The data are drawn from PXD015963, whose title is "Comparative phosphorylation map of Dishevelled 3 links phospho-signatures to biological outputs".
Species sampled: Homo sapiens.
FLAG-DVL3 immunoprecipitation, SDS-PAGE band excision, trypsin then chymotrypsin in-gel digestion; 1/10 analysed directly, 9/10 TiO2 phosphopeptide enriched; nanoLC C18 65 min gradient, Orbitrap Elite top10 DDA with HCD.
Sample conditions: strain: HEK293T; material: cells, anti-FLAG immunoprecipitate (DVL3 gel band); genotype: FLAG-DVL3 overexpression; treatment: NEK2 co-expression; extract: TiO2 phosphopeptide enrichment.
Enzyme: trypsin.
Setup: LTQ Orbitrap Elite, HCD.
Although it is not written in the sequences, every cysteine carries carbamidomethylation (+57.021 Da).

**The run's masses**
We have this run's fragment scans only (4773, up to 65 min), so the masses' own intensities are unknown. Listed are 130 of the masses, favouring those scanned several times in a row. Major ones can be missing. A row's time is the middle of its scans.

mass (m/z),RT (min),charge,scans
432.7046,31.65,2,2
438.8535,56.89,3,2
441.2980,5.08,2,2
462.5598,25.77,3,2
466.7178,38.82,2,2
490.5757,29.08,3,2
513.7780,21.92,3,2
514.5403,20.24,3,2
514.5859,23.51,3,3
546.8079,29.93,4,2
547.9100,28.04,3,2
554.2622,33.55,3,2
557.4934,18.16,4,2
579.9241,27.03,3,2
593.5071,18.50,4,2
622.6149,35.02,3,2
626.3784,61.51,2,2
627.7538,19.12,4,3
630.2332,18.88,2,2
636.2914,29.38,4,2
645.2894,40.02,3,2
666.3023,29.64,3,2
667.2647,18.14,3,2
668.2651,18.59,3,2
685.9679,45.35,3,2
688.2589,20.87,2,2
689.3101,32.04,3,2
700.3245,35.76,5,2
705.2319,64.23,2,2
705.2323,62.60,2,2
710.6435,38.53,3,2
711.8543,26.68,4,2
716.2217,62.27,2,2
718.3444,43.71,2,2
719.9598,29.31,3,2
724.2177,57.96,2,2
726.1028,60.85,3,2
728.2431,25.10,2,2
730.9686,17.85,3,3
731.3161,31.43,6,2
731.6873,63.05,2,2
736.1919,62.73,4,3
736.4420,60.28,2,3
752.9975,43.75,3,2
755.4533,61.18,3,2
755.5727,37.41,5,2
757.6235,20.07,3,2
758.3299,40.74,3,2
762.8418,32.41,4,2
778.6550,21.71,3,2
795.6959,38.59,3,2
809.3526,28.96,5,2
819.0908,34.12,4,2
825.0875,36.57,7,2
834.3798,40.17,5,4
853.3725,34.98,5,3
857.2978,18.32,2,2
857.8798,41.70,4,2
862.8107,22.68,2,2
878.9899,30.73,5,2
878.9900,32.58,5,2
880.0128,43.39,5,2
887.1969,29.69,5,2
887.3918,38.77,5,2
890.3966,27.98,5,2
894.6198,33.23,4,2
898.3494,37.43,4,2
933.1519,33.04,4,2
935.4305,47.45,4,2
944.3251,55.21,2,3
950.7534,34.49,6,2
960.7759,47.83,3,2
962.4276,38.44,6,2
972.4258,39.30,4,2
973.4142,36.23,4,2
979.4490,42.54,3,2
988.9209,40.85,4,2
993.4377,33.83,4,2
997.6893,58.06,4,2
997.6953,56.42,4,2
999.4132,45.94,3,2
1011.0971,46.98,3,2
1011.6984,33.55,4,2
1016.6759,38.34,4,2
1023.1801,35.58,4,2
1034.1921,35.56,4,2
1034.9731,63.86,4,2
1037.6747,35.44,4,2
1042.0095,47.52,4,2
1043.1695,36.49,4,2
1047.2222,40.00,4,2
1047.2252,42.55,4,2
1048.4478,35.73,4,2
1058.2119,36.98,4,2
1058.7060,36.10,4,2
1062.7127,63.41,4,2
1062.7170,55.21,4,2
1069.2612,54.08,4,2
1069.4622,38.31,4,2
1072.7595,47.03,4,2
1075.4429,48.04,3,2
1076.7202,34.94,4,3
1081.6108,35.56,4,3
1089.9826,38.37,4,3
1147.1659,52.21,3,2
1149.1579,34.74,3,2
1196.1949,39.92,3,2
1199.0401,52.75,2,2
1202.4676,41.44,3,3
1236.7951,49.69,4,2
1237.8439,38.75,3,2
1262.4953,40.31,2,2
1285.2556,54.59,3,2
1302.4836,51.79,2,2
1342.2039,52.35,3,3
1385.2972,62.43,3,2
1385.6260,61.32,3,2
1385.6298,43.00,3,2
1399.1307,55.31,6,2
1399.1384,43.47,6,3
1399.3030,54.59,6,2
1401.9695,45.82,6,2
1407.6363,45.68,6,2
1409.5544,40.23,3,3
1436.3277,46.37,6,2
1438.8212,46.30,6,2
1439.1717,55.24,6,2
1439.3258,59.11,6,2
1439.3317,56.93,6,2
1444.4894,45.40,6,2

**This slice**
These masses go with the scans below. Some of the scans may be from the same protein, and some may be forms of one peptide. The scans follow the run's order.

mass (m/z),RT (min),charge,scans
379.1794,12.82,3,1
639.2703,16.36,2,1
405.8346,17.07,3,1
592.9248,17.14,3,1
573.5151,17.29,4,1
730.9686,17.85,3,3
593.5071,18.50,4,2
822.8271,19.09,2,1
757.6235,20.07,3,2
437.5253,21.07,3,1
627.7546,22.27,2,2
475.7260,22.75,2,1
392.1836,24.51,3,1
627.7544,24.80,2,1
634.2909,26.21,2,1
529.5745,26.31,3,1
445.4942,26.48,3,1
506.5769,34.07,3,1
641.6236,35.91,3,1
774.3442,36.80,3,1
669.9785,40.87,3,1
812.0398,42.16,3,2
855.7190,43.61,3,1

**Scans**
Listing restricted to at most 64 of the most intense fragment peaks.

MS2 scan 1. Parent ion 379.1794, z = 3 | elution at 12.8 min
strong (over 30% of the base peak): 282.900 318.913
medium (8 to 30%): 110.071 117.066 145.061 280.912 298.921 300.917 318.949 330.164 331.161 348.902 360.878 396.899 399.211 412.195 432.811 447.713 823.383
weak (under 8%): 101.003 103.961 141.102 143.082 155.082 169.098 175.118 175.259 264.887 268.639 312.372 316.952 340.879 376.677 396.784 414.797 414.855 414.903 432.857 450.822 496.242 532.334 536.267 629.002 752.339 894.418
Peak assignments: 110.071 imm H, 117.066 a2, 145.061 b2, 175.118 y1, 268.639 y4(2+), 331.161 y9(3+), 376.677 y6(2+), 399.211 y3, 412.195 y7(2+), 447.713 y8(2+), 496.242 y9(2+), 536.267 y4, 752.339 y6, 823.383 y7, 894.418 y8
Top candidate: SGPAASEHSHR
Certainty: very high, 99%
From: Segment polarity protein dishevelled homolog DVL-3 (DVL3, Q92997)

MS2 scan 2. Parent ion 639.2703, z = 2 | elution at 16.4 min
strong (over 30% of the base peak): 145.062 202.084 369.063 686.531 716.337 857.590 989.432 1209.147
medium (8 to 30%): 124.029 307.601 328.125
Peak assignments: 145.062 b2, 202.084 b3, 328.125 b5-18, 716.337 y6, 989.432 y9
Top candidate: SGGSGSESDHTTR
Certainty: high, 90%
From: Segment polarity protein dishevelled homolog DVL-3 (DVL3, Q92997)

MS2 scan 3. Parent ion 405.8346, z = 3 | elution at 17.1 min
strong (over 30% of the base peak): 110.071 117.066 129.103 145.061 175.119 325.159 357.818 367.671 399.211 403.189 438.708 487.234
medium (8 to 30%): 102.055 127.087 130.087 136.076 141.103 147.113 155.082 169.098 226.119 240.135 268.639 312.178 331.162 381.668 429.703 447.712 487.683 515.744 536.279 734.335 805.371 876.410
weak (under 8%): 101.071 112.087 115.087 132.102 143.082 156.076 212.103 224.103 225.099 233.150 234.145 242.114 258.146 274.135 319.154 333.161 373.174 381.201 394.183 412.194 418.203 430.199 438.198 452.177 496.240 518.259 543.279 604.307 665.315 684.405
Against scan 1, the neutral mass is about 79.97 Da heavier. Recurring here: that scan's b2, y1, y3 and y4(2+). Moved by the same mass, divided by the ion's charge: that scan's y7(2+) to 452.177, y9(3+) to 357.818.
Peak assignments: 102.055 imm E, 110.071 imm H, 112.087 imm R-17, 115.087 internal AA-28, 117.066 a2, 127.087 internal GP-28, 141.103 internal PA-28, 143.082 internal AA, 145.061 b2, 155.082 internal GP, 169.098 internal PA, 175.119 y1, 224.103 b3-18, 225.099 internal HS, 226.119 internal GPA, 240.135 internal PAA, 242.114 b3, 268.639 y4(2+), 312.178 y2, 333.161 y5(2+), 357.818 y9(3+), 367.671 y6-98(2+), 373.174 p-98(3+), 381.201 y3-18, 399.211 y3, 403.189 y7-98(2+), 438.708 y8-98(2+), 452.177 y7(2+), 487.234 y9-98(2+), 515.744 y10-98(2+), 518.259 y4-18, 665.315 y5, 734.335 y6-98, 805.371 y7-98, 876.410 y8-98
Top candidate: SGPAAS[+79.9663]EHSHR
Certainty: very high, 99%
From: Segment polarity protein dishevelled homolog DVL-3 (DVL3, Q92997)

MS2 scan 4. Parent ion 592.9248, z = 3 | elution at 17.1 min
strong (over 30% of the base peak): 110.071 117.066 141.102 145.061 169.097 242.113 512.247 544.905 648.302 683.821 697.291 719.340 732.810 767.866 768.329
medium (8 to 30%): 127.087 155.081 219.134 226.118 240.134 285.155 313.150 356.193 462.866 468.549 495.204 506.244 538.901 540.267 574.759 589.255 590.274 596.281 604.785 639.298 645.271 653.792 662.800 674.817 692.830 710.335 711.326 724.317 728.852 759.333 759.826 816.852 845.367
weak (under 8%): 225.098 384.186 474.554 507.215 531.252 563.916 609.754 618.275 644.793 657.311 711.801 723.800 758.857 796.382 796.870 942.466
Relative to scan 3, the neutral mass is about 561.27 Da heavier. Recurring here: that scan's b2 and b3. Moved by the same mass, divided by the ion's charge: scan 3's y7(2+) to 732.810 (y12(2+) here), y9(3+) to 544.905 (y14(3+) here).
Peak assignments: 110.071 imm H, 117.066 a2, 127.087 internal GP-28, 141.102 internal PA-28, 145.061 b2, 155.081 internal GP, 169.097 internal PA, 219.134 y2, 225.098 internal SH, 226.118 internal GPA, 240.134 internal PAA, 242.113 b3, 285.155 a4, 313.150 b4, 356.193 y3, 384.186 b5, 540.267 y9-98(2+), 544.905 y14(3+), 563.916 y15(3+), 589.255 y9(2+), 604.785 y10-98(2+), 648.302 y11-98(2+), 683.821 y12-98(2+), 697.291 y11(2+), 719.340 y13-98(2+), 723.800 y12-18(2+), 732.810 y12(2+), 767.866 y14-98(2+), 768.329 y13(2+), 796.382 y15-98(2+), 816.852 y14(2+), 845.367 y15(2+), 942.466 y8-98
Top candidate: SGPAASEHS[+79.9663]HRSHHSL
Certainty: low, 55%
Not ruled out: SGPAASEHSHRS[+79.9663]HHSL (low, 40%)
From: Segment polarity protein dishevelled homolog DVL-3 (DVL3, Q92997)

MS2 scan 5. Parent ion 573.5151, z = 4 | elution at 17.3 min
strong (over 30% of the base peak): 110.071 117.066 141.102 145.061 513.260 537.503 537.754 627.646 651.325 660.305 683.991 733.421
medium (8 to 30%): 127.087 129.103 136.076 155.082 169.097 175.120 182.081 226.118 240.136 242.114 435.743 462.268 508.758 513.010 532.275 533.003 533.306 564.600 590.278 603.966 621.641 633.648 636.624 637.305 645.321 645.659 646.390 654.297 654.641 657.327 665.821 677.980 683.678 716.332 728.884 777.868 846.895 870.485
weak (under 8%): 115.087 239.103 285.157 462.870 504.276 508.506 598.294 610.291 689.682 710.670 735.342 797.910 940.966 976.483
Compared with scan 3, this peptide measures about 1075.55 Da heavier. Shared peaks include that scan's b2, b3 and y1. Moved by the same mass, divided by the ion's charge: that scan's y9(3+) to 716.332 (y19(3+) here).
Peak assignments: 110.071 imm H, 117.066 a2, 127.087 internal GP-28, 141.102 internal PA-28, 145.061 b2, 155.082 internal GP, 169.097 internal PA, 175.120 y1, 226.118 internal GPA, 240.136 internal PAA, 242.114 b3, 435.743 y8(2+), 462.268 y4, 504.276 y9(2+), 533.306 y5, 537.503 y19(4+), 537.754 y19(4+) iso1, 564.600 y14(3+), 636.624 y16(3+), 646.390 y6, 660.305 y17(3+), 665.821 y11(2+), 683.991 y18(3+), 716.332 y19(3+), 728.884 y13-98(2+), 733.421 y7, 735.342 y20(3+), 777.868 y13(2+), 870.485 y8, 940.966 y17-98(2+), 976.483 y18-98(2+)
Top candidate: SGPAASEHSHRS[+79.9663]HHSLASSLR
Certainty: low, 60%
Not ruled out: SGPAASEHS[+79.9663]HRSHHSLASSLR (very low, 35%)
From: Segment polarity protein dishevelled homolog DVL-3 (DVL3, Q92997)

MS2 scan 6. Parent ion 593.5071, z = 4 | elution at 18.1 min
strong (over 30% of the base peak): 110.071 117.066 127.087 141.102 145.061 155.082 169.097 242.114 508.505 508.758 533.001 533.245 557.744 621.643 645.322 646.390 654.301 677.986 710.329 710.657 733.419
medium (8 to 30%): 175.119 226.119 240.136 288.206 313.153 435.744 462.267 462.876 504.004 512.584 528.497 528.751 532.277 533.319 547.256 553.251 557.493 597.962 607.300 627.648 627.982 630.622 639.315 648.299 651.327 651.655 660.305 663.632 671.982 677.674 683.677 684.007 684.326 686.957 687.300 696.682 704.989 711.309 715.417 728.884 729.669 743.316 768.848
Peak assignments: 110.071 imm H, 117.066 a2, 145.061 b2, 175.119 y1, 226.119 internal GPA, 240.136 internal PAA, 242.114 b3, 288.206 y2, 313.153 b4, 435.744 y8(2+), 462.267 y4, 557.493 y19(4+), 557.744 y19(4+) iso1, 646.390 y6, 686.957 y17(3+), 715.417 y7-18, 728.884 y13-98(2+), 733.419 y7
Top candidate: SGPAAS[+79.9663]EHS[+79.9663]HRSHHSLASSLR
Certainty: low, 50%
Not ruled out: SGPAAS[+79.9663]EHSHRS[+79.9663]HHSLASSLR (very low, 35%); SGPAASEHS[+79.9663]HRS[+79.9663]HHSLASSLR (very low, 10%)
From: Segment polarity protein dishevelled homolog DVL-3 (DVL3, Q92997)

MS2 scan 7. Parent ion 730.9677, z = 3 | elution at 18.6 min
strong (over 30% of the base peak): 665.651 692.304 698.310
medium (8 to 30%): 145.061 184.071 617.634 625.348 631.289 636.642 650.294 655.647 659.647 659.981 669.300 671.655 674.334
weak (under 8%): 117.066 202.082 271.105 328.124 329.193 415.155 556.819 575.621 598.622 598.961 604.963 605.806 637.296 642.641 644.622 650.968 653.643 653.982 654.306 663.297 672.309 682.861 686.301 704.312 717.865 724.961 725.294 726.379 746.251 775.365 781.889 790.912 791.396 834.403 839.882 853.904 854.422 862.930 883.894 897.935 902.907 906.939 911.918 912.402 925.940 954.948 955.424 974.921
Peak assignments: 117.066 a2, 145.061 b2, 184.071 b3-18, 202.082 b3, 271.105 b4-98, 328.124 b5-98, 329.193 y3, 415.155 b6-98, 556.819 y10-98(2+), 605.806 y10(2+), 625.348 y11-98(2+), 674.334 y11(2+), 682.861 y12-98(2+), 698.310 p-98(3+), 724.961 p-18(3+), 725.294 p-17(3+), 726.379 y13-98(2+), 746.251 b9-98, 775.365 y13(2+), 834.403 y7-18, 839.882 y14(2+), 862.930 y16-98(2+), 902.907 y16-18(2+), 911.918 y16(2+)
Top candidate: SGGS[+79.9663]GSESDHTTRSS[+79.9663]LRGPR
Certainty: very low, 20%
Not ruled out: SGGS[+79.9663]GSESDHTTRS[+79.9663]SLRGPR (very low, 20%); SGGS[+79.9663]GSESDHT[+79.9663]TRSSLRGPR (very low, 20%); SGGS[+79.9663]GSESDHTT[+79.9663]RSSLRGPR (very low, 15%); something else (very low, 25%)
From: Segment polarity protein dishevelled homolog DVL-3 (DVL3, Q92997), if the peptide is right

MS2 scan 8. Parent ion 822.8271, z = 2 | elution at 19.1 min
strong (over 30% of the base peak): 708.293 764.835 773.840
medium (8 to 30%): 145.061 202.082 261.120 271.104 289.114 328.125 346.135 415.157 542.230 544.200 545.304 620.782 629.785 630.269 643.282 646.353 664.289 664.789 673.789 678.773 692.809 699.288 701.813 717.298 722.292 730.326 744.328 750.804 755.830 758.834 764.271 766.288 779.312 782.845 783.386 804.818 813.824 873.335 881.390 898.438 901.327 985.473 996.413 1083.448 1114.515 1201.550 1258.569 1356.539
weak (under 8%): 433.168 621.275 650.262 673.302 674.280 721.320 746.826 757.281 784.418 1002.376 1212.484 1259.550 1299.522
Compared with scan 2, the neutral mass is about 367.11 Da heavier. The peaks in common include scan 2's b2 and b3. Shifted by that mass: scan 2's y6 to 1083.448 (y9 here), y9 to 1356.539 (y12 here).
Peak assignments: 145.061 b2, 202.082 b3, 261.120 a4, 271.104 b4-18, 289.114 b4, 328.125 b5-18, 346.135 b5, 415.157 b6-18, 433.168 b6, 542.230 y4, 544.200 b7-18, 545.304 y5-98, 629.785 y12-98(2+), 630.269 b13(2+), 643.282 y5, 646.353 y6-98, 650.262 y11(2+), 673.302 y13-98(2+), 673.789 b14(2+), 678.773 y12(2+), 701.813 y14-98(2+), 708.293 b15-98(2+), 722.292 y13(2+), 730.326 y15-98(2+), 744.328 y6, 750.804 y14(2+), 757.281 b15(2+), 764.271 b9, 773.840 p-98(2+), 779.312 y15(2+), 813.824 p-18(2+), 873.335 a10, 881.390 y7, 898.438 y8-98, 901.327 b10, 985.473 y9-98, 996.413 y8, 1002.376 b11, 1083.448 y9, 1114.515 y10-98, 1201.550 y11-98, 1212.484 y10, 1258.569 y12-98, 1299.522 y11, 1356.539 y12
Top candidate: SGGSGSESDHTTRSS[+79.9663]L
Certainty: low, 60%
Not ruled out: SGGSGSESDHTTRS[+79.9663]SL (very low, 35%)
From: Segment polarity protein dishevelled homolog DVL-3 (DVL3, Q92997)

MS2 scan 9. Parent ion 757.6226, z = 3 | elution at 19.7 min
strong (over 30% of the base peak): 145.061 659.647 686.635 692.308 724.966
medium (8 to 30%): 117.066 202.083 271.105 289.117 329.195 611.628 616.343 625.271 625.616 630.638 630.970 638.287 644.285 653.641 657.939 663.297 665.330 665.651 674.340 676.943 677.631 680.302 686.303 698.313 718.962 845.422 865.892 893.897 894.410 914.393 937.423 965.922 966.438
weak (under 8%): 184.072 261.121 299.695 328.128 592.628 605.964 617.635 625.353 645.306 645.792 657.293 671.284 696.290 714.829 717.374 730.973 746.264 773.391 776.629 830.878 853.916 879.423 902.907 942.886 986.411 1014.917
Peak assignments: 117.066 a2, 145.061 b2, 184.072 b3-18, 202.083 b3, 261.121 a4, 271.105 b4-18, 289.117 b4, 299.695 y5(2+), 328.128 b5-18, 329.195 y3, 645.792 y10(2+), 665.330 y11-98(2+), 724.966 p-98(3+), 746.264 b9-98, 830.878 y14-98(2+), 914.393 y15-98(2+), 942.886 y16-98(2+), 986.411 y17-98(2+), 1014.917 y18-98(2+)
Top candidate: SGGSGS[+79.9663]ESDHTTRS[+79.9663]S[+79.9663]LRGPR
Certainty: very low, 15%
Not ruled out: SGGSGS[+79.9663]ESDHT[+79.9663]TRSS[+79.9663]LRGPR (very low, 10%); SGGSGSES[+79.9663]DHTTRS[+79.9663]S[+79.9663]LRGPR (very low, 10%); SGGSGS[+79.9663]ESDHTT[+79.9663]RSS[+79.9663]LRGPR (very low, 5%); something else (low, 60%)
From: Segment polarity protein dishevelled homolog DVL-3 (DVL3, Q92997), if the peptide is right

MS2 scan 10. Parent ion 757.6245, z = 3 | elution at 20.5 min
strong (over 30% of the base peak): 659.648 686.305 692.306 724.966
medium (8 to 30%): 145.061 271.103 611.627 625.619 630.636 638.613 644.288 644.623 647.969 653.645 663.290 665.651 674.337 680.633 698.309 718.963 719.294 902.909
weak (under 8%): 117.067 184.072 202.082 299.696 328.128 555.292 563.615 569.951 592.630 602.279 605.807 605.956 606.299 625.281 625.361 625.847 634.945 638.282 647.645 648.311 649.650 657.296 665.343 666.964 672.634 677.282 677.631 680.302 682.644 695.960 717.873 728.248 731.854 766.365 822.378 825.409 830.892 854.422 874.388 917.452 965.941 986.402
Peak assignments: 117.067 a2, 145.061 b2, 184.072 b3-18, 202.082 b3, 271.103 b4-98, 299.696 y5(2+), 328.128 b5-98, 555.292 y9(2+), 605.807 y10(2+), 665.343 y11-18(2+), 674.337 y11(2+), 724.966 p-98(3+), 731.854 y12(2+), 766.365 y13-98(2+), 830.892 y14-98(2+), 874.388 y15-98(2+), 902.909 y16-98(2+), 986.402 y17-98(2+)
Top candidate: SGGS[+79.9663]GSES[+79.9663]DHTTRSS[+79.9663]LRGPR
Certainty: very low, 35%
Not ruled out: SGGS[+79.9663]GSES[+79.9663]DHTTRS[+79.9663]SLRGPR (very low, 30%); SGGS[+79.9663]GSES[+79.9663]DHTT[+79.9663]RSSLRGPR (very low, 10%); SGGS[+79.9663]GSES[+79.9663]DHT[+79.9663]TRSSLRGPR (very low, 10%); something else (very low, 15%)
From: Segment polarity protein dishevelled homolog DVL-3 (DVL3, Q92997)

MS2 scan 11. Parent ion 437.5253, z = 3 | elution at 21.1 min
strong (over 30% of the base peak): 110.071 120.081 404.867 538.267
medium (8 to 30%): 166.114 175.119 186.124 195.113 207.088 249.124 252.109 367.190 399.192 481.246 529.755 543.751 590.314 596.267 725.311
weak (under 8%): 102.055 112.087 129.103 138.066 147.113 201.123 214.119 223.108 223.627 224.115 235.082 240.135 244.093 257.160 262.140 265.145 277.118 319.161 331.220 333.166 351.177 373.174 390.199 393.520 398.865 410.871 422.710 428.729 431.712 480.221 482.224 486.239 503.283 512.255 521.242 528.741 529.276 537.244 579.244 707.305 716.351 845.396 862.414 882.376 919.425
Peak assignments: 102.055 imm E, 110.071 imm H, 112.087 imm R-17, 120.081 imm F, 166.114 y2(2+), 175.119 y1, 186.124 internal NV-28, 214.119 internal NV, 223.627 y3(2+), 224.115 a2, 235.082 b2-17, 252.109 b2, 265.145 y4-98(2+), 331.220 y2, 333.166 b3-18, 351.177 b3, 367.190 y6-98(2+), 404.867 p-98(3+), 431.712 y7-98(2+), 480.221 b4, 481.246 y8-98(2+), 537.244 b5, 538.267 y9-98(2+), 862.414 y7-98, 882.376 b8-98
Top candidate: HNVEGFT[+79.9663]DRR
Certainty: very high, 99%
From: Segment polarity protein dishevelled homolog DVL-3 (DVL3, Q92997)

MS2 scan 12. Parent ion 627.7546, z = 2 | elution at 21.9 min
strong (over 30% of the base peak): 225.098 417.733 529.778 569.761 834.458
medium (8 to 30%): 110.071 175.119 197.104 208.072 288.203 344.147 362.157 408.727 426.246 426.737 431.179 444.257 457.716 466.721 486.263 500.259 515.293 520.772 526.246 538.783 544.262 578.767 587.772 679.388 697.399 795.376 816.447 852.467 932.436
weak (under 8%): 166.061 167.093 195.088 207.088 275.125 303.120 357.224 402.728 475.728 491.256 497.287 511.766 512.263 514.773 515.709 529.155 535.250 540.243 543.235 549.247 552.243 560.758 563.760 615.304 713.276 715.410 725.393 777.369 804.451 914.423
Peak assignments: 110.071 imm H, 175.119 y1, 197.104 a2, 207.088 b2-18, 225.098 b2, 275.125 internal HH, 288.203 y2, 344.147 b3-18, 357.224 y3-98, 362.157 b3, 431.179 b4-98, 444.257 y4-98, 466.721 y8-98(2+), 515.293 y5-98, 515.709 y8(2+), 529.155 b4, 535.250 y9-98(2+), 544.262 b5-98, 578.767 p-98(2+), 615.304 b6-98, 713.276 b6, 795.376 y7-98, 932.436 y8-98
Top candidate: SHHS[+79.9663]LASS[+79.9663]LR
Certainty: high, 90%
Not ruled out: SHHS[+79.9663]LAS[+79.9663]SLR (very low, 5%)
From: Segment polarity protein dishevelled homolog DVL-3 (DVL3, Q92997)

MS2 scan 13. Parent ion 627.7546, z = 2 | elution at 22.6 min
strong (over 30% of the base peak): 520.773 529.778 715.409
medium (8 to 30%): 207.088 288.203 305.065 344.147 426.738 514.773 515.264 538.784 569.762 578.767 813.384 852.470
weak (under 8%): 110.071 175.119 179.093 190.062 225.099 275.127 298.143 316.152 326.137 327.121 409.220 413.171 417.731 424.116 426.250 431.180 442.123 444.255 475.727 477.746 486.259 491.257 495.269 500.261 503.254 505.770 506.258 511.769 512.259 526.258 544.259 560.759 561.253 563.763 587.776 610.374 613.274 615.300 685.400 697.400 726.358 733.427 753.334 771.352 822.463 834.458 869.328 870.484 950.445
Peak assignments: 110.071 imm H, 175.119 y1, 207.088 b2-98, 225.099 internal HS, 275.127 internal HH, 288.203 y2, 305.065 b2, 344.147 b3-98, 409.220 internal HSLA, 424.116 b3-18, 426.738 y8-98(2+), 431.180 b4-98, 442.123 b3, 444.255 y4-98, 475.727 y8(2+), 495.269 y9-98(2+), 544.259 y9(2+), 578.767 p-98(2+), 613.274 y5, 615.300 b6-98, 715.409 y7-98, 726.358 y6, 813.384 y7, 852.470 y8-98, 869.328 b8-98, 950.445 y8
Top candidate: S[+79.9663]HHSLASS[+79.9663]LR
Certainty: low, 60%
Not ruled out: S[+79.9663]HHSLAS[+79.9663]SLR (low, 40%)
From: Segment polarity protein dishevelled homolog DVL-3 (DVL3, Q92997)

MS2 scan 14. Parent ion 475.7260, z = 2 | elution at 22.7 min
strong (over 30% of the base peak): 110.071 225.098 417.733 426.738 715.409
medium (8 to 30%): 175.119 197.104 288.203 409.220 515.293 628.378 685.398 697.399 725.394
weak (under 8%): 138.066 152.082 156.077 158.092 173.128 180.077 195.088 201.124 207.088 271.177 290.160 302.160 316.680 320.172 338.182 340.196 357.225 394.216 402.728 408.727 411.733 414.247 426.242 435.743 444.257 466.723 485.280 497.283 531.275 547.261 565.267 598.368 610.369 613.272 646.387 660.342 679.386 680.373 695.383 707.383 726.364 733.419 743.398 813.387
Compared with scan 12, the neutral mass is about 304.06 Da lighter. Shared peaks include scan 12's y1 and y2. Shifted by that mass: that scan's b4 to 225.098 (b2 here), b6 to 409.220 (b4 here).
Peak assignments: 110.071 imm H, 158.092 y1-17, 173.128 internal SL-28, 175.119 y1, 197.104 a2, 201.124 internal SL, 207.088 b2-18, 225.098 b2, 271.177 y2-17, 288.203 y2, 320.172 b3-18, 338.182 b3, 357.225 y3-98, 409.220 b4, 426.738 p-98(2+), 444.257 y4-98, 466.723 p-18(2+), 515.293 y5-98, 565.267 b6-98, 613.272 y5, 628.378 y6-98, 715.409 y7-98, 813.387 y7
Top candidate: HSLASS[+79.9663]LR
Certainty: moderate, 75%
Not ruled out: HSLAS[+79.9663]SLR (very low, 20%)
From: Segment polarity protein dishevelled homolog DVL-3 (DVL3, Q92997)

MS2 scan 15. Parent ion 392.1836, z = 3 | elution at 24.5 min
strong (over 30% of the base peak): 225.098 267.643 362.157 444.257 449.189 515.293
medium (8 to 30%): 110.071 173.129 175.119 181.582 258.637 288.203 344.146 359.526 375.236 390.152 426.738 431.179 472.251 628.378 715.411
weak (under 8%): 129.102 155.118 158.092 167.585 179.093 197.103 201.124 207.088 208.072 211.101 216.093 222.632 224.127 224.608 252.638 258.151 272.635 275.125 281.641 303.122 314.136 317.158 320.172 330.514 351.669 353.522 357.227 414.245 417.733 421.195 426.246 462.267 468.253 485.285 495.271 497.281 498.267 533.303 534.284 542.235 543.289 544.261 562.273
Against scan 12, this peptide measures about 79.97 Da lighter. The peaks in common include scan 12's b2, b3, y1 and y2. Moved by the same mass: that scan's b4 to 449.189.
Peak assignments: 110.071 imm H, 158.092 y1-17, 173.129 internal SL-28, 175.119 y1, 181.582 b3(2+), 197.103 a2, 201.124 internal SL, 207.088 b2-18, 216.093 b4-18(2+), 222.632 y4-98(2+), 225.098 b2, 258.151 y5-98(2+), 272.635 b5-18(2+), 275.125 internal HH, 281.641 b5(2+), 288.203 y2, 317.158 b6(2+), 344.146 b3-18, 351.669 b7-98(2+), 357.227 y3-18, 359.526 p-98(3+), 362.157 b3, 375.236 y3, 421.195 a4, 426.738 y8-98(2+), 431.179 b4-18, 444.257 y4-98, 449.189 b4, 495.271 y9-98(2+), 515.293 y5-98, 542.235 y4, 544.261 y9(2+), 562.273 b5, 628.378 y6-98, 715.411 y7-98
Top candidate: SHHSLAS[+79.9663]SLR
Certainty: very high, 98%
From: Segment polarity protein dishevelled homolog DVL-3 (DVL3, Q92997)

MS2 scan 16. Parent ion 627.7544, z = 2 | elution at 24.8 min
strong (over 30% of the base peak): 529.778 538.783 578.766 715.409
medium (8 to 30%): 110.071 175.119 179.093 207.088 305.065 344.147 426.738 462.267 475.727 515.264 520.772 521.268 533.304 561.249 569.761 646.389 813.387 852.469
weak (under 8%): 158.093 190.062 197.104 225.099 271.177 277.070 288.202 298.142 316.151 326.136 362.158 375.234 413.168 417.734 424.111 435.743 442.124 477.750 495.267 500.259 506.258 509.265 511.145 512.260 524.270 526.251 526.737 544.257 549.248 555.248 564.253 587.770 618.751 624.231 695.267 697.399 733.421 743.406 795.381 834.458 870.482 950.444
Compared with scan 15, this peptide measures about 79.97 Da heavier. Shared peaks include scan 15's y1, y2, y3 and y9(2+). Shifted by that mass: that scan's b2 to 305.065, b3 to 442.124.
Peak assignments: 110.071 imm H, 158.093 y1-17, 175.119 y1, 207.088 b2-98, 271.177 y2-17, 277.070 a2, 288.202 y2, 305.065 b2, 344.147 b3-98, 375.234 y3, 424.111 b3-18, 426.738 y8-98(2+), 442.124 b3, 462.267 y4, 475.727 y8(2+), 495.267 y9-98(2+), 511.145 b4-98, 533.304 y5, 544.257 y9(2+), 578.766 p-98(2+), 618.751 p-18(2+), 624.231 b5-98, 646.389 y6, 695.267 b6-98, 715.409 y7-98, 795.381 y7-18, 813.387 y7, 852.469 y8-98, 950.444 y8
Top candidate: S[+79.9663]HHS[+79.9663]LASSLR
Certainty: very high, 99%
From: Segment polarity protein dishevelled homolog DVL-3 (DVL3, Q92997)

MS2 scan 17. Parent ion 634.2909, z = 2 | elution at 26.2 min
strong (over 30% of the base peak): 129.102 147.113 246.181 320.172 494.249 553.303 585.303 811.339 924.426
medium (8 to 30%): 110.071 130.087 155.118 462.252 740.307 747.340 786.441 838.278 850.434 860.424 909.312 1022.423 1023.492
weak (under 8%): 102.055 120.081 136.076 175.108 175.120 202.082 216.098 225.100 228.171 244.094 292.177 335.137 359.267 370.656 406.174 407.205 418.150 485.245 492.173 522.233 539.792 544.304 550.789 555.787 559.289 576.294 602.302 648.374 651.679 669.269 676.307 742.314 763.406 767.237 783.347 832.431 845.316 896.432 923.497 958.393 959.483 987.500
Peak assignments: 110.071 imm H, 129.102 y1-18, 130.087 y1-17, 147.113 y1, 225.100 internal HS, 228.171 y2-18, 246.181 y2, 320.172 b3-98, 335.137 b6-98(2+), 359.267 y3, 370.656 b7-98(2+), 406.174 b8-98(2+), 407.205 b4-98, 418.150 b3, 462.252 y9-64(2+), 485.245 y9-18(2+), 494.249 y9(2+), 522.233 b5-98, 550.789 y10(2+), 585.303 p-98(2+), 648.374 y6, 669.269 b6-98, 740.307 b7-98, 763.406 y7, 767.237 b6, 786.441 y8-64, 811.339 b8-98, 832.431 y8-18, 838.278 b7, 845.316 b8-64, 850.434 y8, 909.312 b8, 923.497 y9-64, 924.426 b9-98, 987.500 y9, 1023.492 b10-98
Top candidate: S[+79.9663]IHSDM[+15.9949]AAIVK
Certainty: very high, 99%
From: Segment polarity protein dishevelled homolog DVL-3 (DVL3, Q92997)

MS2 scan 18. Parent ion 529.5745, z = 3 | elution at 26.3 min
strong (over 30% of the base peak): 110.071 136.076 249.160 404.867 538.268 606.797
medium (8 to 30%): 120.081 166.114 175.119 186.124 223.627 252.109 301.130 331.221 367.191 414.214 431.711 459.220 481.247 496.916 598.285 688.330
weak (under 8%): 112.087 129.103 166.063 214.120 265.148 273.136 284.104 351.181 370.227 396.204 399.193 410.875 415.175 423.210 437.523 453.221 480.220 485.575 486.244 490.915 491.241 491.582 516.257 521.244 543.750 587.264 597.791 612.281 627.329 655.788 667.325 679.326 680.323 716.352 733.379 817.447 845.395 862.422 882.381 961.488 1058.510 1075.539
Compared with scan 11, this peptide measures about 276.15 Da heavier. Shared peaks include scan 11's y1, y2, y2(2+) and y3(2+). Shifted by that mass: scan 11's b3 to 627.329 (b5 here).
Peak assignments: 110.071 imm H, 112.087 imm R-17, 120.081 imm F, 136.076 imm Y, 166.114 y2(2+), 175.119 y1, 186.124 internal NV-28, 214.120 internal NV, 223.627 y3(2+), 249.160 a2, 252.109 internal HN, 265.148 y4-98(2+), 273.136 internal YH-28, 301.130 internal YH, 331.221 y2, 351.181 internal HNV, 367.191 y6-98(2+), 396.204 b3-18, 414.214 b3, 415.175 internal YHN, 431.711 y7-98(2+), 480.220 internal HNVE, 481.247 y8-98(2+), 496.916 p-98(3+), 538.268 y9-98(2+), 587.264 y9(2+), 606.797 y10-98(2+), 627.329 b5, 655.788 y10(2+), 688.330 y11-98(2+), 733.379 y6-98, 862.422 y7-98, 961.488 y8-98, 1075.539 y9-98
Top candidate: LYHNVEGFT[+79.9663]DRR
Certainty: very high, 99%
From: Segment polarity protein dishevelled homolog DVL-3 (DVL3, Q92997)

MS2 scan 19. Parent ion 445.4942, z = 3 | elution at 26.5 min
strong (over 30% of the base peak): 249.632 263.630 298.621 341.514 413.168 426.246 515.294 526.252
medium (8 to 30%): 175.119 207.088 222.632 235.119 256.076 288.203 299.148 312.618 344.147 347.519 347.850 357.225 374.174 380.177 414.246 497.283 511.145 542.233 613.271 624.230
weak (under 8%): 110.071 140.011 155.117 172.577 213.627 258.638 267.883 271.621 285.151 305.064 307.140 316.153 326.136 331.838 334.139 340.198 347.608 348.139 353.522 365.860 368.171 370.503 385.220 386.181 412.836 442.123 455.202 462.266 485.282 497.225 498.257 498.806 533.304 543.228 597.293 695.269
Compared with scan 12, the neutral mass is about 79.97 Da heavier. The peaks in common include scan 12's y1 and y2. Shifted by that mass: that scan's b2 to 305.064, b3 to 442.123.
Peak assignments: 110.071 imm H, 140.011 a1, 172.577 b3-98(2+), 175.119 y1, 207.088 b2-98, 222.632 y4-98(2+), 256.076 b4-98(2+), 271.621 y4(2+), 288.203 y2, 305.064 b2, 307.140 y5(2+), 312.618 b5-98(2+), 344.147 b3-98, 348.139 b6-98(2+), 357.225 y3-98, 412.836 p-98(3+), 442.123 b3, 455.202 y3, 511.145 b4-98, 515.294 y5-98, 542.233 y4, 613.271 y5, 624.230 b5-98, 695.269 b6-98
Top candidate: S[+79.9663]HHS[+79.9663]LASS[+79.9663]LR
Certainty: very high, 99%
From: Segment polarity protein dishevelled homolog DVL-3 (DVL3, Q92997)

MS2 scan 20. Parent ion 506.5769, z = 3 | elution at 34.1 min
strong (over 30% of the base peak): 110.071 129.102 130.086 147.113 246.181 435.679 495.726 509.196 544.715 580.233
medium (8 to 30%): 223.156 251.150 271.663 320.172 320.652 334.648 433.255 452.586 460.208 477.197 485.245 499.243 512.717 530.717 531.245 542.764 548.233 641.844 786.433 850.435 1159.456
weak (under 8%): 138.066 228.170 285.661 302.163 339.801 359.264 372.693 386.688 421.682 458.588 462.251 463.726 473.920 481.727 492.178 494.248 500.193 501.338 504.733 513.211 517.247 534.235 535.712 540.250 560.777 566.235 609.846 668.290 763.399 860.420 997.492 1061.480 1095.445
Against scan 17, the neutral mass is about 250.14 Da heavier. Recurring here: scan 17's y1, y2, y3, y7, y8 and y9(2+). Shifted by that mass: scan 17's b3 to 668.290 (b5 here), b8 to 1159.456 (b10 here).
Peak assignments: 110.071 imm H, 129.102 y1-18, 130.086 y1-17, 147.113 y1, 223.156 a2, 228.170 y2-18, 246.181 y2, 251.150 b2, 285.661 b5-98(2+), 320.172 b3-98, 334.648 b5(2+), 359.264 y3, 386.688 b7-98(2+), 433.255 b4-98, 435.679 b7(2+), 460.208 b8-98(2+), 462.251 y9-64(2+), 473.920 p-98(3+), 485.245 y9-18(2+), 494.248 y9(2+), 495.726 b9-98(2+), 500.193 b8-18(2+), 501.338 y5, 509.196 b8(2+), 531.245 b10-98(2+), 535.712 b9-18(2+), 544.715 b9(2+), 580.233 b10(2+), 641.844 y12-98(2+), 668.290 b5, 763.399 y7, 786.433 y8-64, 850.435 y8, 1061.480 b10-98, 1159.456 b10
Top candidate: HLS[+79.9663]IHSDM[+15.9949]AAIVK
Certainty: very high, 99%
From: Segment polarity protein dishevelled homolog DVL-3 (DVL3, Q92997)

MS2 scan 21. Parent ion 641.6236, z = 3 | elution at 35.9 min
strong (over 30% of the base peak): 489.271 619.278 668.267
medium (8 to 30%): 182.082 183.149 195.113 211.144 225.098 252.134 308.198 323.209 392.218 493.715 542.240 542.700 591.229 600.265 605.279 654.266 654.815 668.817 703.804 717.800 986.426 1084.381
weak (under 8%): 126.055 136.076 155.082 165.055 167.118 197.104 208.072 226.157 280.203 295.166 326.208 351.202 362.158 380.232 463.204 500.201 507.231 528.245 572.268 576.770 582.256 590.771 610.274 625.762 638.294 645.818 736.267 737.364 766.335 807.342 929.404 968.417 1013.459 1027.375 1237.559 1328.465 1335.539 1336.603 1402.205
Peak assignments: 136.076 imm Y, 155.082 internal GP, 167.118 internal PP-28, 182.082 y1, 183.149 internal PL-28, 195.113 internal PP, 197.104 a2, 211.144 internal PL, 225.098 b2, 252.134 internal GPP, 295.166 y2, 308.198 internal PPL, 351.202 internal PPGV, 362.158 b3, 392.218 y3, 463.204 b4, 489.271 y4, 493.715 b9-98(2+), 542.240 b10-98(2+), 542.700 b9(2+), 572.268 a5, 582.256 b5-18, 590.771 b11-98(2+), 591.229 b10(2+), 600.265 b5, 619.278 b12-98(2+), 668.267 b12(2+), 668.817 b13-98(2+), 717.800 b13(2+), 766.335 b14(2+), 929.404 b8-98, 986.426 b9-98, 1027.375 b8, 1237.559 b12-98, 1335.539 b12
Top candidate: SHHTHPS[+79.9663]YGPPGVPPLY
Certainty: very high, 99%
From: Segment polarity protein dishevelled homolog DVL-3 (DVL3, Q92997)

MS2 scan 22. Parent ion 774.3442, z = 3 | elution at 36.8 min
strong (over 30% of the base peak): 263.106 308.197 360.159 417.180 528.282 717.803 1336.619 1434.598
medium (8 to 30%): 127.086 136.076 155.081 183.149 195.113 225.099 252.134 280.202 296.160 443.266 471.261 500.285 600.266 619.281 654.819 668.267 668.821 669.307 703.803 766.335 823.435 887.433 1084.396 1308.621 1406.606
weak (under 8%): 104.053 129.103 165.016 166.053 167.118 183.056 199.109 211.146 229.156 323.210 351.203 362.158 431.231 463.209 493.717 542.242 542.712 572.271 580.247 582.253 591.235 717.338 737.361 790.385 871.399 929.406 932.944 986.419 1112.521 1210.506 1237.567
Relative to scan 21, this peptide measures about 398.16 Da heavier. Recurring here: scan 21's b3, b4, b5, b9(2+), b10(2+), b12(2+), b13(2+) and b14(2+). Shifted by that mass: that scan's y1 to 580.247 (y5 here), y3 to 790.385 (y7 here), y4 to 887.433 (y8 here).
Peak assignments: 104.053 imm M, 127.086 internal GP-28, 136.076 imm Y, 155.081 internal GP, 166.053 y1, 167.118 internal PP-28, 183.149 internal PL-28, 195.113 internal PP, 199.109 y2-64, 211.146 internal PL, 225.099 b2, 252.134 internal GPP, 263.106 y2, 296.160 y3-64, 308.197 internal PPL, 351.203 internal PPGV, 360.159 y3, 362.158 b3, 417.180 y4, 431.231 internal PLYG, 463.209 b4, 471.261 internal PPLY, 493.717 b9-98(2+), 528.282 internal PPLYG, 542.242 b10-98(2+), 542.712 b9(2+), 572.271 a5, 580.247 y5, 582.253 b5-18, 591.235 b10(2+), 600.266 b5, 619.281 b12-98(2+), 668.267 b12(2+), 668.821 b13-98(2+), 717.338 b14-98(2+), 717.803 b13(2+), 766.335 b14(2+), 790.385 y7, 823.435 y8-64, 871.399 b16(2+), 887.433 y8, 929.406 b8-98, 986.419 b9-98, 1084.396 b9, 1237.567 b12-98, 1336.619 b13-98, 1406.606 a13, 1434.598 b13
Top candidate: SHHTHPS[+79.9663]YGPPGVPPLYGPPM[+15.9949]
Certainty: very high, 99%
From: Segment polarity protein dishevelled homolog DVL-3 (DVL3, Q92997)

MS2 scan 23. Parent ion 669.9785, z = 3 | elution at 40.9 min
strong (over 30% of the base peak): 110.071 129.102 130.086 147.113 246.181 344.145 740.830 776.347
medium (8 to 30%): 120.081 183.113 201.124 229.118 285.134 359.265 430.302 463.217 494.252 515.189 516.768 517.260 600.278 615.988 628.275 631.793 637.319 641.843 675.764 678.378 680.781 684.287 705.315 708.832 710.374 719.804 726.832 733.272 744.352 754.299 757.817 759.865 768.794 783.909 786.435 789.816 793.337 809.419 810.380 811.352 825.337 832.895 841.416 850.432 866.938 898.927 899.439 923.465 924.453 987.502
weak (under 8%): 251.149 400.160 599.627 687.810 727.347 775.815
Against scan 20, the neutral mass is about 490.20 Da heavier. Shared peaks include scan 20's y1, y2, y3, y8 and y9(2+). Moved by the same mass, divided by the ion's charge: scan 20's b7(2+) to 680.781 (b11(2+) here), b8(2+) to 754.299 (b12(2+) here), b9(2+) to 789.816 (b13(2+) here), b10(2+) to 825.337 (b14(2+) here).
Peak assignments: 110.071 imm H, 120.081 imm F, 129.102 y1-18, 130.086 y1-17, 147.113 y1, 201.124 a2, 229.118 b2, 246.181 y2, 251.149 internal HL, 285.134 internal FH, 344.145 b3, 359.265 y3, 400.160 internal DFH, 430.302 y4, 494.252 y9(2+), 515.189 internal DDFH, 600.278 a5, 628.275 b5, 631.793 b11-98(2+), 637.319 p-98(3+), 641.843 y12-98(2+), 680.781 b11(2+), 705.315 b12-98(2+), 710.374 y13-98(2+), 740.830 b13-98(2+), 754.299 b12(2+), 776.347 b14-98(2+), 783.909 y14-98(2+), 786.435 y8-64, 789.816 b13(2+), 810.380 b7-98, 825.337 b14(2+), 832.895 y14(2+), 841.416 y15-98(2+), 850.432 y8, 898.927 y16-98(2+), 923.465 b8-98, 987.502 y9
Top candidate: LDDFHLS[+79.9663]IHSDM[+15.9949]AAIVK
Certainty: very high, 99%
From: Segment polarity protein dishevelled homolog DVL-3 (DVL3, Q92997)

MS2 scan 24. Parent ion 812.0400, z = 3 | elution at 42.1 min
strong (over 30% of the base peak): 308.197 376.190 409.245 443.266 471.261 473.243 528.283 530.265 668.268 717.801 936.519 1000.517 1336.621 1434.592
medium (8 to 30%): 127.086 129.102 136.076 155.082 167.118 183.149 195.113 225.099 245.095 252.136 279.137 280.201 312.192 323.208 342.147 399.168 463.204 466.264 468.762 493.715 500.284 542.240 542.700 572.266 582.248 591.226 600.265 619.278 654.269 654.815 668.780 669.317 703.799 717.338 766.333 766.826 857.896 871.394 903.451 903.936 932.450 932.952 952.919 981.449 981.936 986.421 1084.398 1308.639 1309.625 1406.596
Compared with scan 22, this peptide measures about 113.09 Da heavier. Recurring here: scan 22's b9, b9(2+), b10(2+), b12(2+), b13, b13(2+), b14(2+) and b16(2+). Shifted by that mass: that scan's y1 to 279.137 (y2 here), y2 to 376.190 (y3 here), y3 to 473.243 (y4 here), y4 to 530.265 (y5 here), y7 to 903.451 (y8 here).
Peak assignments: 127.086 internal GP-28, 136.076 imm Y, 155.082 internal GP, 167.118 internal PP-28, 195.113 internal PP, 225.099 b2, 245.095 internal PM[+15.9949], 252.136 internal GPP, 279.137 y2, 308.197 internal PPL, 312.192 y3-64, 342.147 internal PPM[+15.9949], 376.190 y3, 399.168 internal GPPM[+15.9949], 409.245 y4-64, 463.204 b4, 466.264 y5-64, 471.261 internal PPLY, 473.243 y4, 493.715 b9-98(2+), 528.283 internal PPLYG, 530.265 y5, 542.240 b10-98(2+), 542.700 b9(2+), 572.266 a5, 582.248 b5-18, 591.226 b10(2+), 600.265 b5, 619.278 b12-98(2+), 668.268 b12(2+), 717.338 b14-98(2+), 717.801 b13(2+), 766.333 b14(2+), 871.394 b16(2+), 903.451 y8, 903.936 b17-98(2+), 932.450 b18-98(2+), 932.952 b18-98(2+) iso1, 936.519 y9-64, 952.919 b17(2+), 981.449 b18(2+), 986.421 b9-98, 1000.517 y9, 1084.398 b9, 1336.621 b13-98, 1406.596 a13, 1434.592 b13
Top candidate: SHHTHPS[+79.9663]YGPPGVPPLYGPPM[+15.9949]L
Certainty: very high, 99%
From: Segment polarity protein dishevelled homolog DVL-3 (DVL3, Q92997)

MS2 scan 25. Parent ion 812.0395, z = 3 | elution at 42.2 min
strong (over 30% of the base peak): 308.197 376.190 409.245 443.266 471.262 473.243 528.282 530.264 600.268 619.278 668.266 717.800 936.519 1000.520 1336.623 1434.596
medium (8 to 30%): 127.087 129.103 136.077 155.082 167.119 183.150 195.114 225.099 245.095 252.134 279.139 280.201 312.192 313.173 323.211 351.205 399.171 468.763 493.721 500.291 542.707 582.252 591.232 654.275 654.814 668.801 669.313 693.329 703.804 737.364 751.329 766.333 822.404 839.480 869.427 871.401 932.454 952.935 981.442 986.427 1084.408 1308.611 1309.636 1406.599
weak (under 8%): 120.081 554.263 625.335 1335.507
Same precursor as scan 24 and at about the same time. The peaks in common include scan 24's b16(2+), b17(2+), b18(2+), y2, y3, y4, y5 and y9.
Peak assignments: 127.087 internal GP-28, 136.077 imm Y, 155.082 internal GP, 167.119 internal PP-28, 195.114 internal PP, 225.099 b2, 245.095 internal PM[+15.9949], 252.134 internal GPP, 279.139 y2, 308.197 internal PPL, 312.192 y3-64, 351.205 internal PPGV, 376.190 y3, 399.171 internal GPPM[+15.9949], 409.245 y4-64, 471.262 internal PPLY, 473.243 y4, 493.721 b9-98(2+), 528.282 internal PPLYG, 530.264 y5, 542.707 b9(2+), 582.252 b5-18, 591.232 b10(2+), 600.268 b5, 619.278 b12-98(2+), 625.335 internal PPLYGP, 668.266 b12(2+), 693.329 y6, 717.800 b13(2+), 766.333 b14(2+), 822.404 b16-98(2+), 871.401 b16(2+), 932.454 b18-98(2+), 936.519 y9-64, 952.935 b17(2+), 981.442 b18(2+), 986.427 b9-98, 1000.520 y9, 1084.408 b9, 1335.507 b12, 1336.623 b13-98, 1406.599 a13, 1434.596 b13
Top candidate: SHHTHPS[+79.9663]YGPPGVPPLYGPPM[+15.9949]L
Certainty: very high, 98%
From: Segment polarity protein dishevelled homolog DVL-3 (DVL3, Q92997)

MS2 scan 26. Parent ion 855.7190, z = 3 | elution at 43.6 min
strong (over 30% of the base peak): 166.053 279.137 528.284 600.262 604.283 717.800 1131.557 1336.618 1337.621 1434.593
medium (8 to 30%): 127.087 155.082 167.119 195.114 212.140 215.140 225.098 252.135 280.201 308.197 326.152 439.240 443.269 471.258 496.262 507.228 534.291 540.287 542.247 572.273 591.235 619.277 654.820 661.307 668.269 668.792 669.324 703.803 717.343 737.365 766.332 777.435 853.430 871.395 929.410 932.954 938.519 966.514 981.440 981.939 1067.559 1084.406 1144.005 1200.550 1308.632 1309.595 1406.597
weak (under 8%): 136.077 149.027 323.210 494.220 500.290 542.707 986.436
Against scan 24, the neutral mass is about 131.04 Da heavier. Recurring here: scan 24's b9(2+), b10(2+), b12(2+), b13, b13(2+), b14(2+), b16(2+) and b18(2+). Moved by the same mass: that scan's y3 to 507.228 (y4 here), y4 to 604.283 (y5 here), y5 to 661.307 (y6 here), y9 to 1131.557 (y10 here).
Peak assignments: 127.087 internal GP-28, 136.077 imm Y, 155.082 internal GP, 166.053 y1, 167.119 internal PP-28, 195.114 internal PP, 215.140 y2-64, 225.098 b2, 252.135 internal GPP, 279.137 y2, 308.197 internal PPL, 326.152 internal PPM, 439.240 internal PPML, 471.258 internal PPLY, 507.228 y4, 528.284 internal PPLYG, 540.287 y5-64, 542.247 b10-98(2+), 542.707 b9(2+), 591.235 b10(2+), 600.262 b5, 604.283 y5, 619.277 b12-98(2+), 661.307 y6, 668.269 b12(2+), 717.343 b14-98(2+), 717.800 b13(2+), 766.332 b14(2+), 871.395 b16(2+), 929.410 b8-98, 981.440 b18(2+), 981.939 b18(2+) iso1, 1067.559 y10-64, 1084.406 b9, 1131.557 y10, 1144.005 b21(2+), 1200.550 b22(2+), 1336.618 b13-98, 1337.621 b13-98 iso1, 1406.597 a13, 1434.593 b13
Top candidate: SHHTHPS[+79.9663]YGPPGVPPLYGPPMLM[+15.9949]
Certainty: high, 95%
From: Segment polarity protein dishevelled homolog DVL-3 (DVL3, Q92997)

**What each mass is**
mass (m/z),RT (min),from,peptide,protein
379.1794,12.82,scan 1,SGPAASEHSHR,DVL3
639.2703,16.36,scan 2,SGGSGSESDHTTR,DVL3
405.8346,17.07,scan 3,SGPAAS[+79.9663]EHSHR,DVL3
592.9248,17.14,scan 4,SGPAASEHS[+79.9663]HRSHHSL (site uncertain),DVL3
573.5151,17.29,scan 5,SGPAASEHSHRS[+79.9663]HHSLASSLR (site uncertain),DVL3
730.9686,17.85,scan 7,SGGS[+79.9663]GSESDHTTRSS[+79.9663]LRGPR (only a guess),"DVL3, if the peptide is right"
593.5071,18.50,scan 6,SGPAAS[+79.9663]EHS[+79.9663]HRSHHSLASSLR (site uncertain),DVL3
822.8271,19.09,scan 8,SGGSGSESDHTTRSS[+79.9663]L (site uncertain),DVL3
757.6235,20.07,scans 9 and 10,SGGS[+79.9663]GSES[+79.9663]DHTTRSS[+79.9663]LRGPR (site uncertain),DVL3
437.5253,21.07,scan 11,HNVEGFT[+79.9663]DRR,DVL3
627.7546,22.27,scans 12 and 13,SHHS[+79.9663]LASS[+79.9663]LR (site uncertain),DVL3
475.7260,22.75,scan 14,HSLASS[+79.9663]LR (site uncertain),DVL3
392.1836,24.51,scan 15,SHHSLAS[+79.9663]SLR,DVL3
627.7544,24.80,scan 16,S[+79.9663]HHS[+79.9663]LASSLR,DVL3
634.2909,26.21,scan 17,S[+79.9663]IHSDM[+15.9949]AAIVK,DVL3
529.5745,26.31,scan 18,LYHNVEGFT[+79.9663]DRR,DVL3
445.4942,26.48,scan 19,S[+79.9663]HHS[+79.9663]LASS[+79.9663]LR,DVL3
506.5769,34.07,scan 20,HLS[+79.9663]IHSDM[+15.9949]AAIVK,DVL3
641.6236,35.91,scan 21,SHHTHPS[+79.9663]YGPPGVPPLY,DVL3
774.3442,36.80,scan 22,SHHTHPS[+79.9663]YGPPGVPPLYGPPM[+15.9949],DVL3
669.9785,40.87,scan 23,LDDFHLS[+79.9663]IHSDM[+15.9949]AAIVK,DVL3
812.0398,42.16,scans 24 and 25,SHHTHPS[+79.9663]YGPPGVPPLYGPPM[+15.9949]L,DVL3
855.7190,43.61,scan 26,SHHTHPS[+79.9663]YGPPGVPPLYGPPMLM[+15.9949],DVL3

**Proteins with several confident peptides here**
- Scans 1, 2, 3, 4, 5, 6, 8, 10, 11, 12, 13, 14, 15, 16, 17, 18, 19, 20, 21, 22, 23, 24, 25 and 26: 17 peptides of Segment polarity protein dishevelled homolog DVL-3 (DVL3, Q92997). These scans cover residues 401-417, 451-462, 598-617 and 625-668 of its 716 residues. Scans 7 and 9 may belong here too.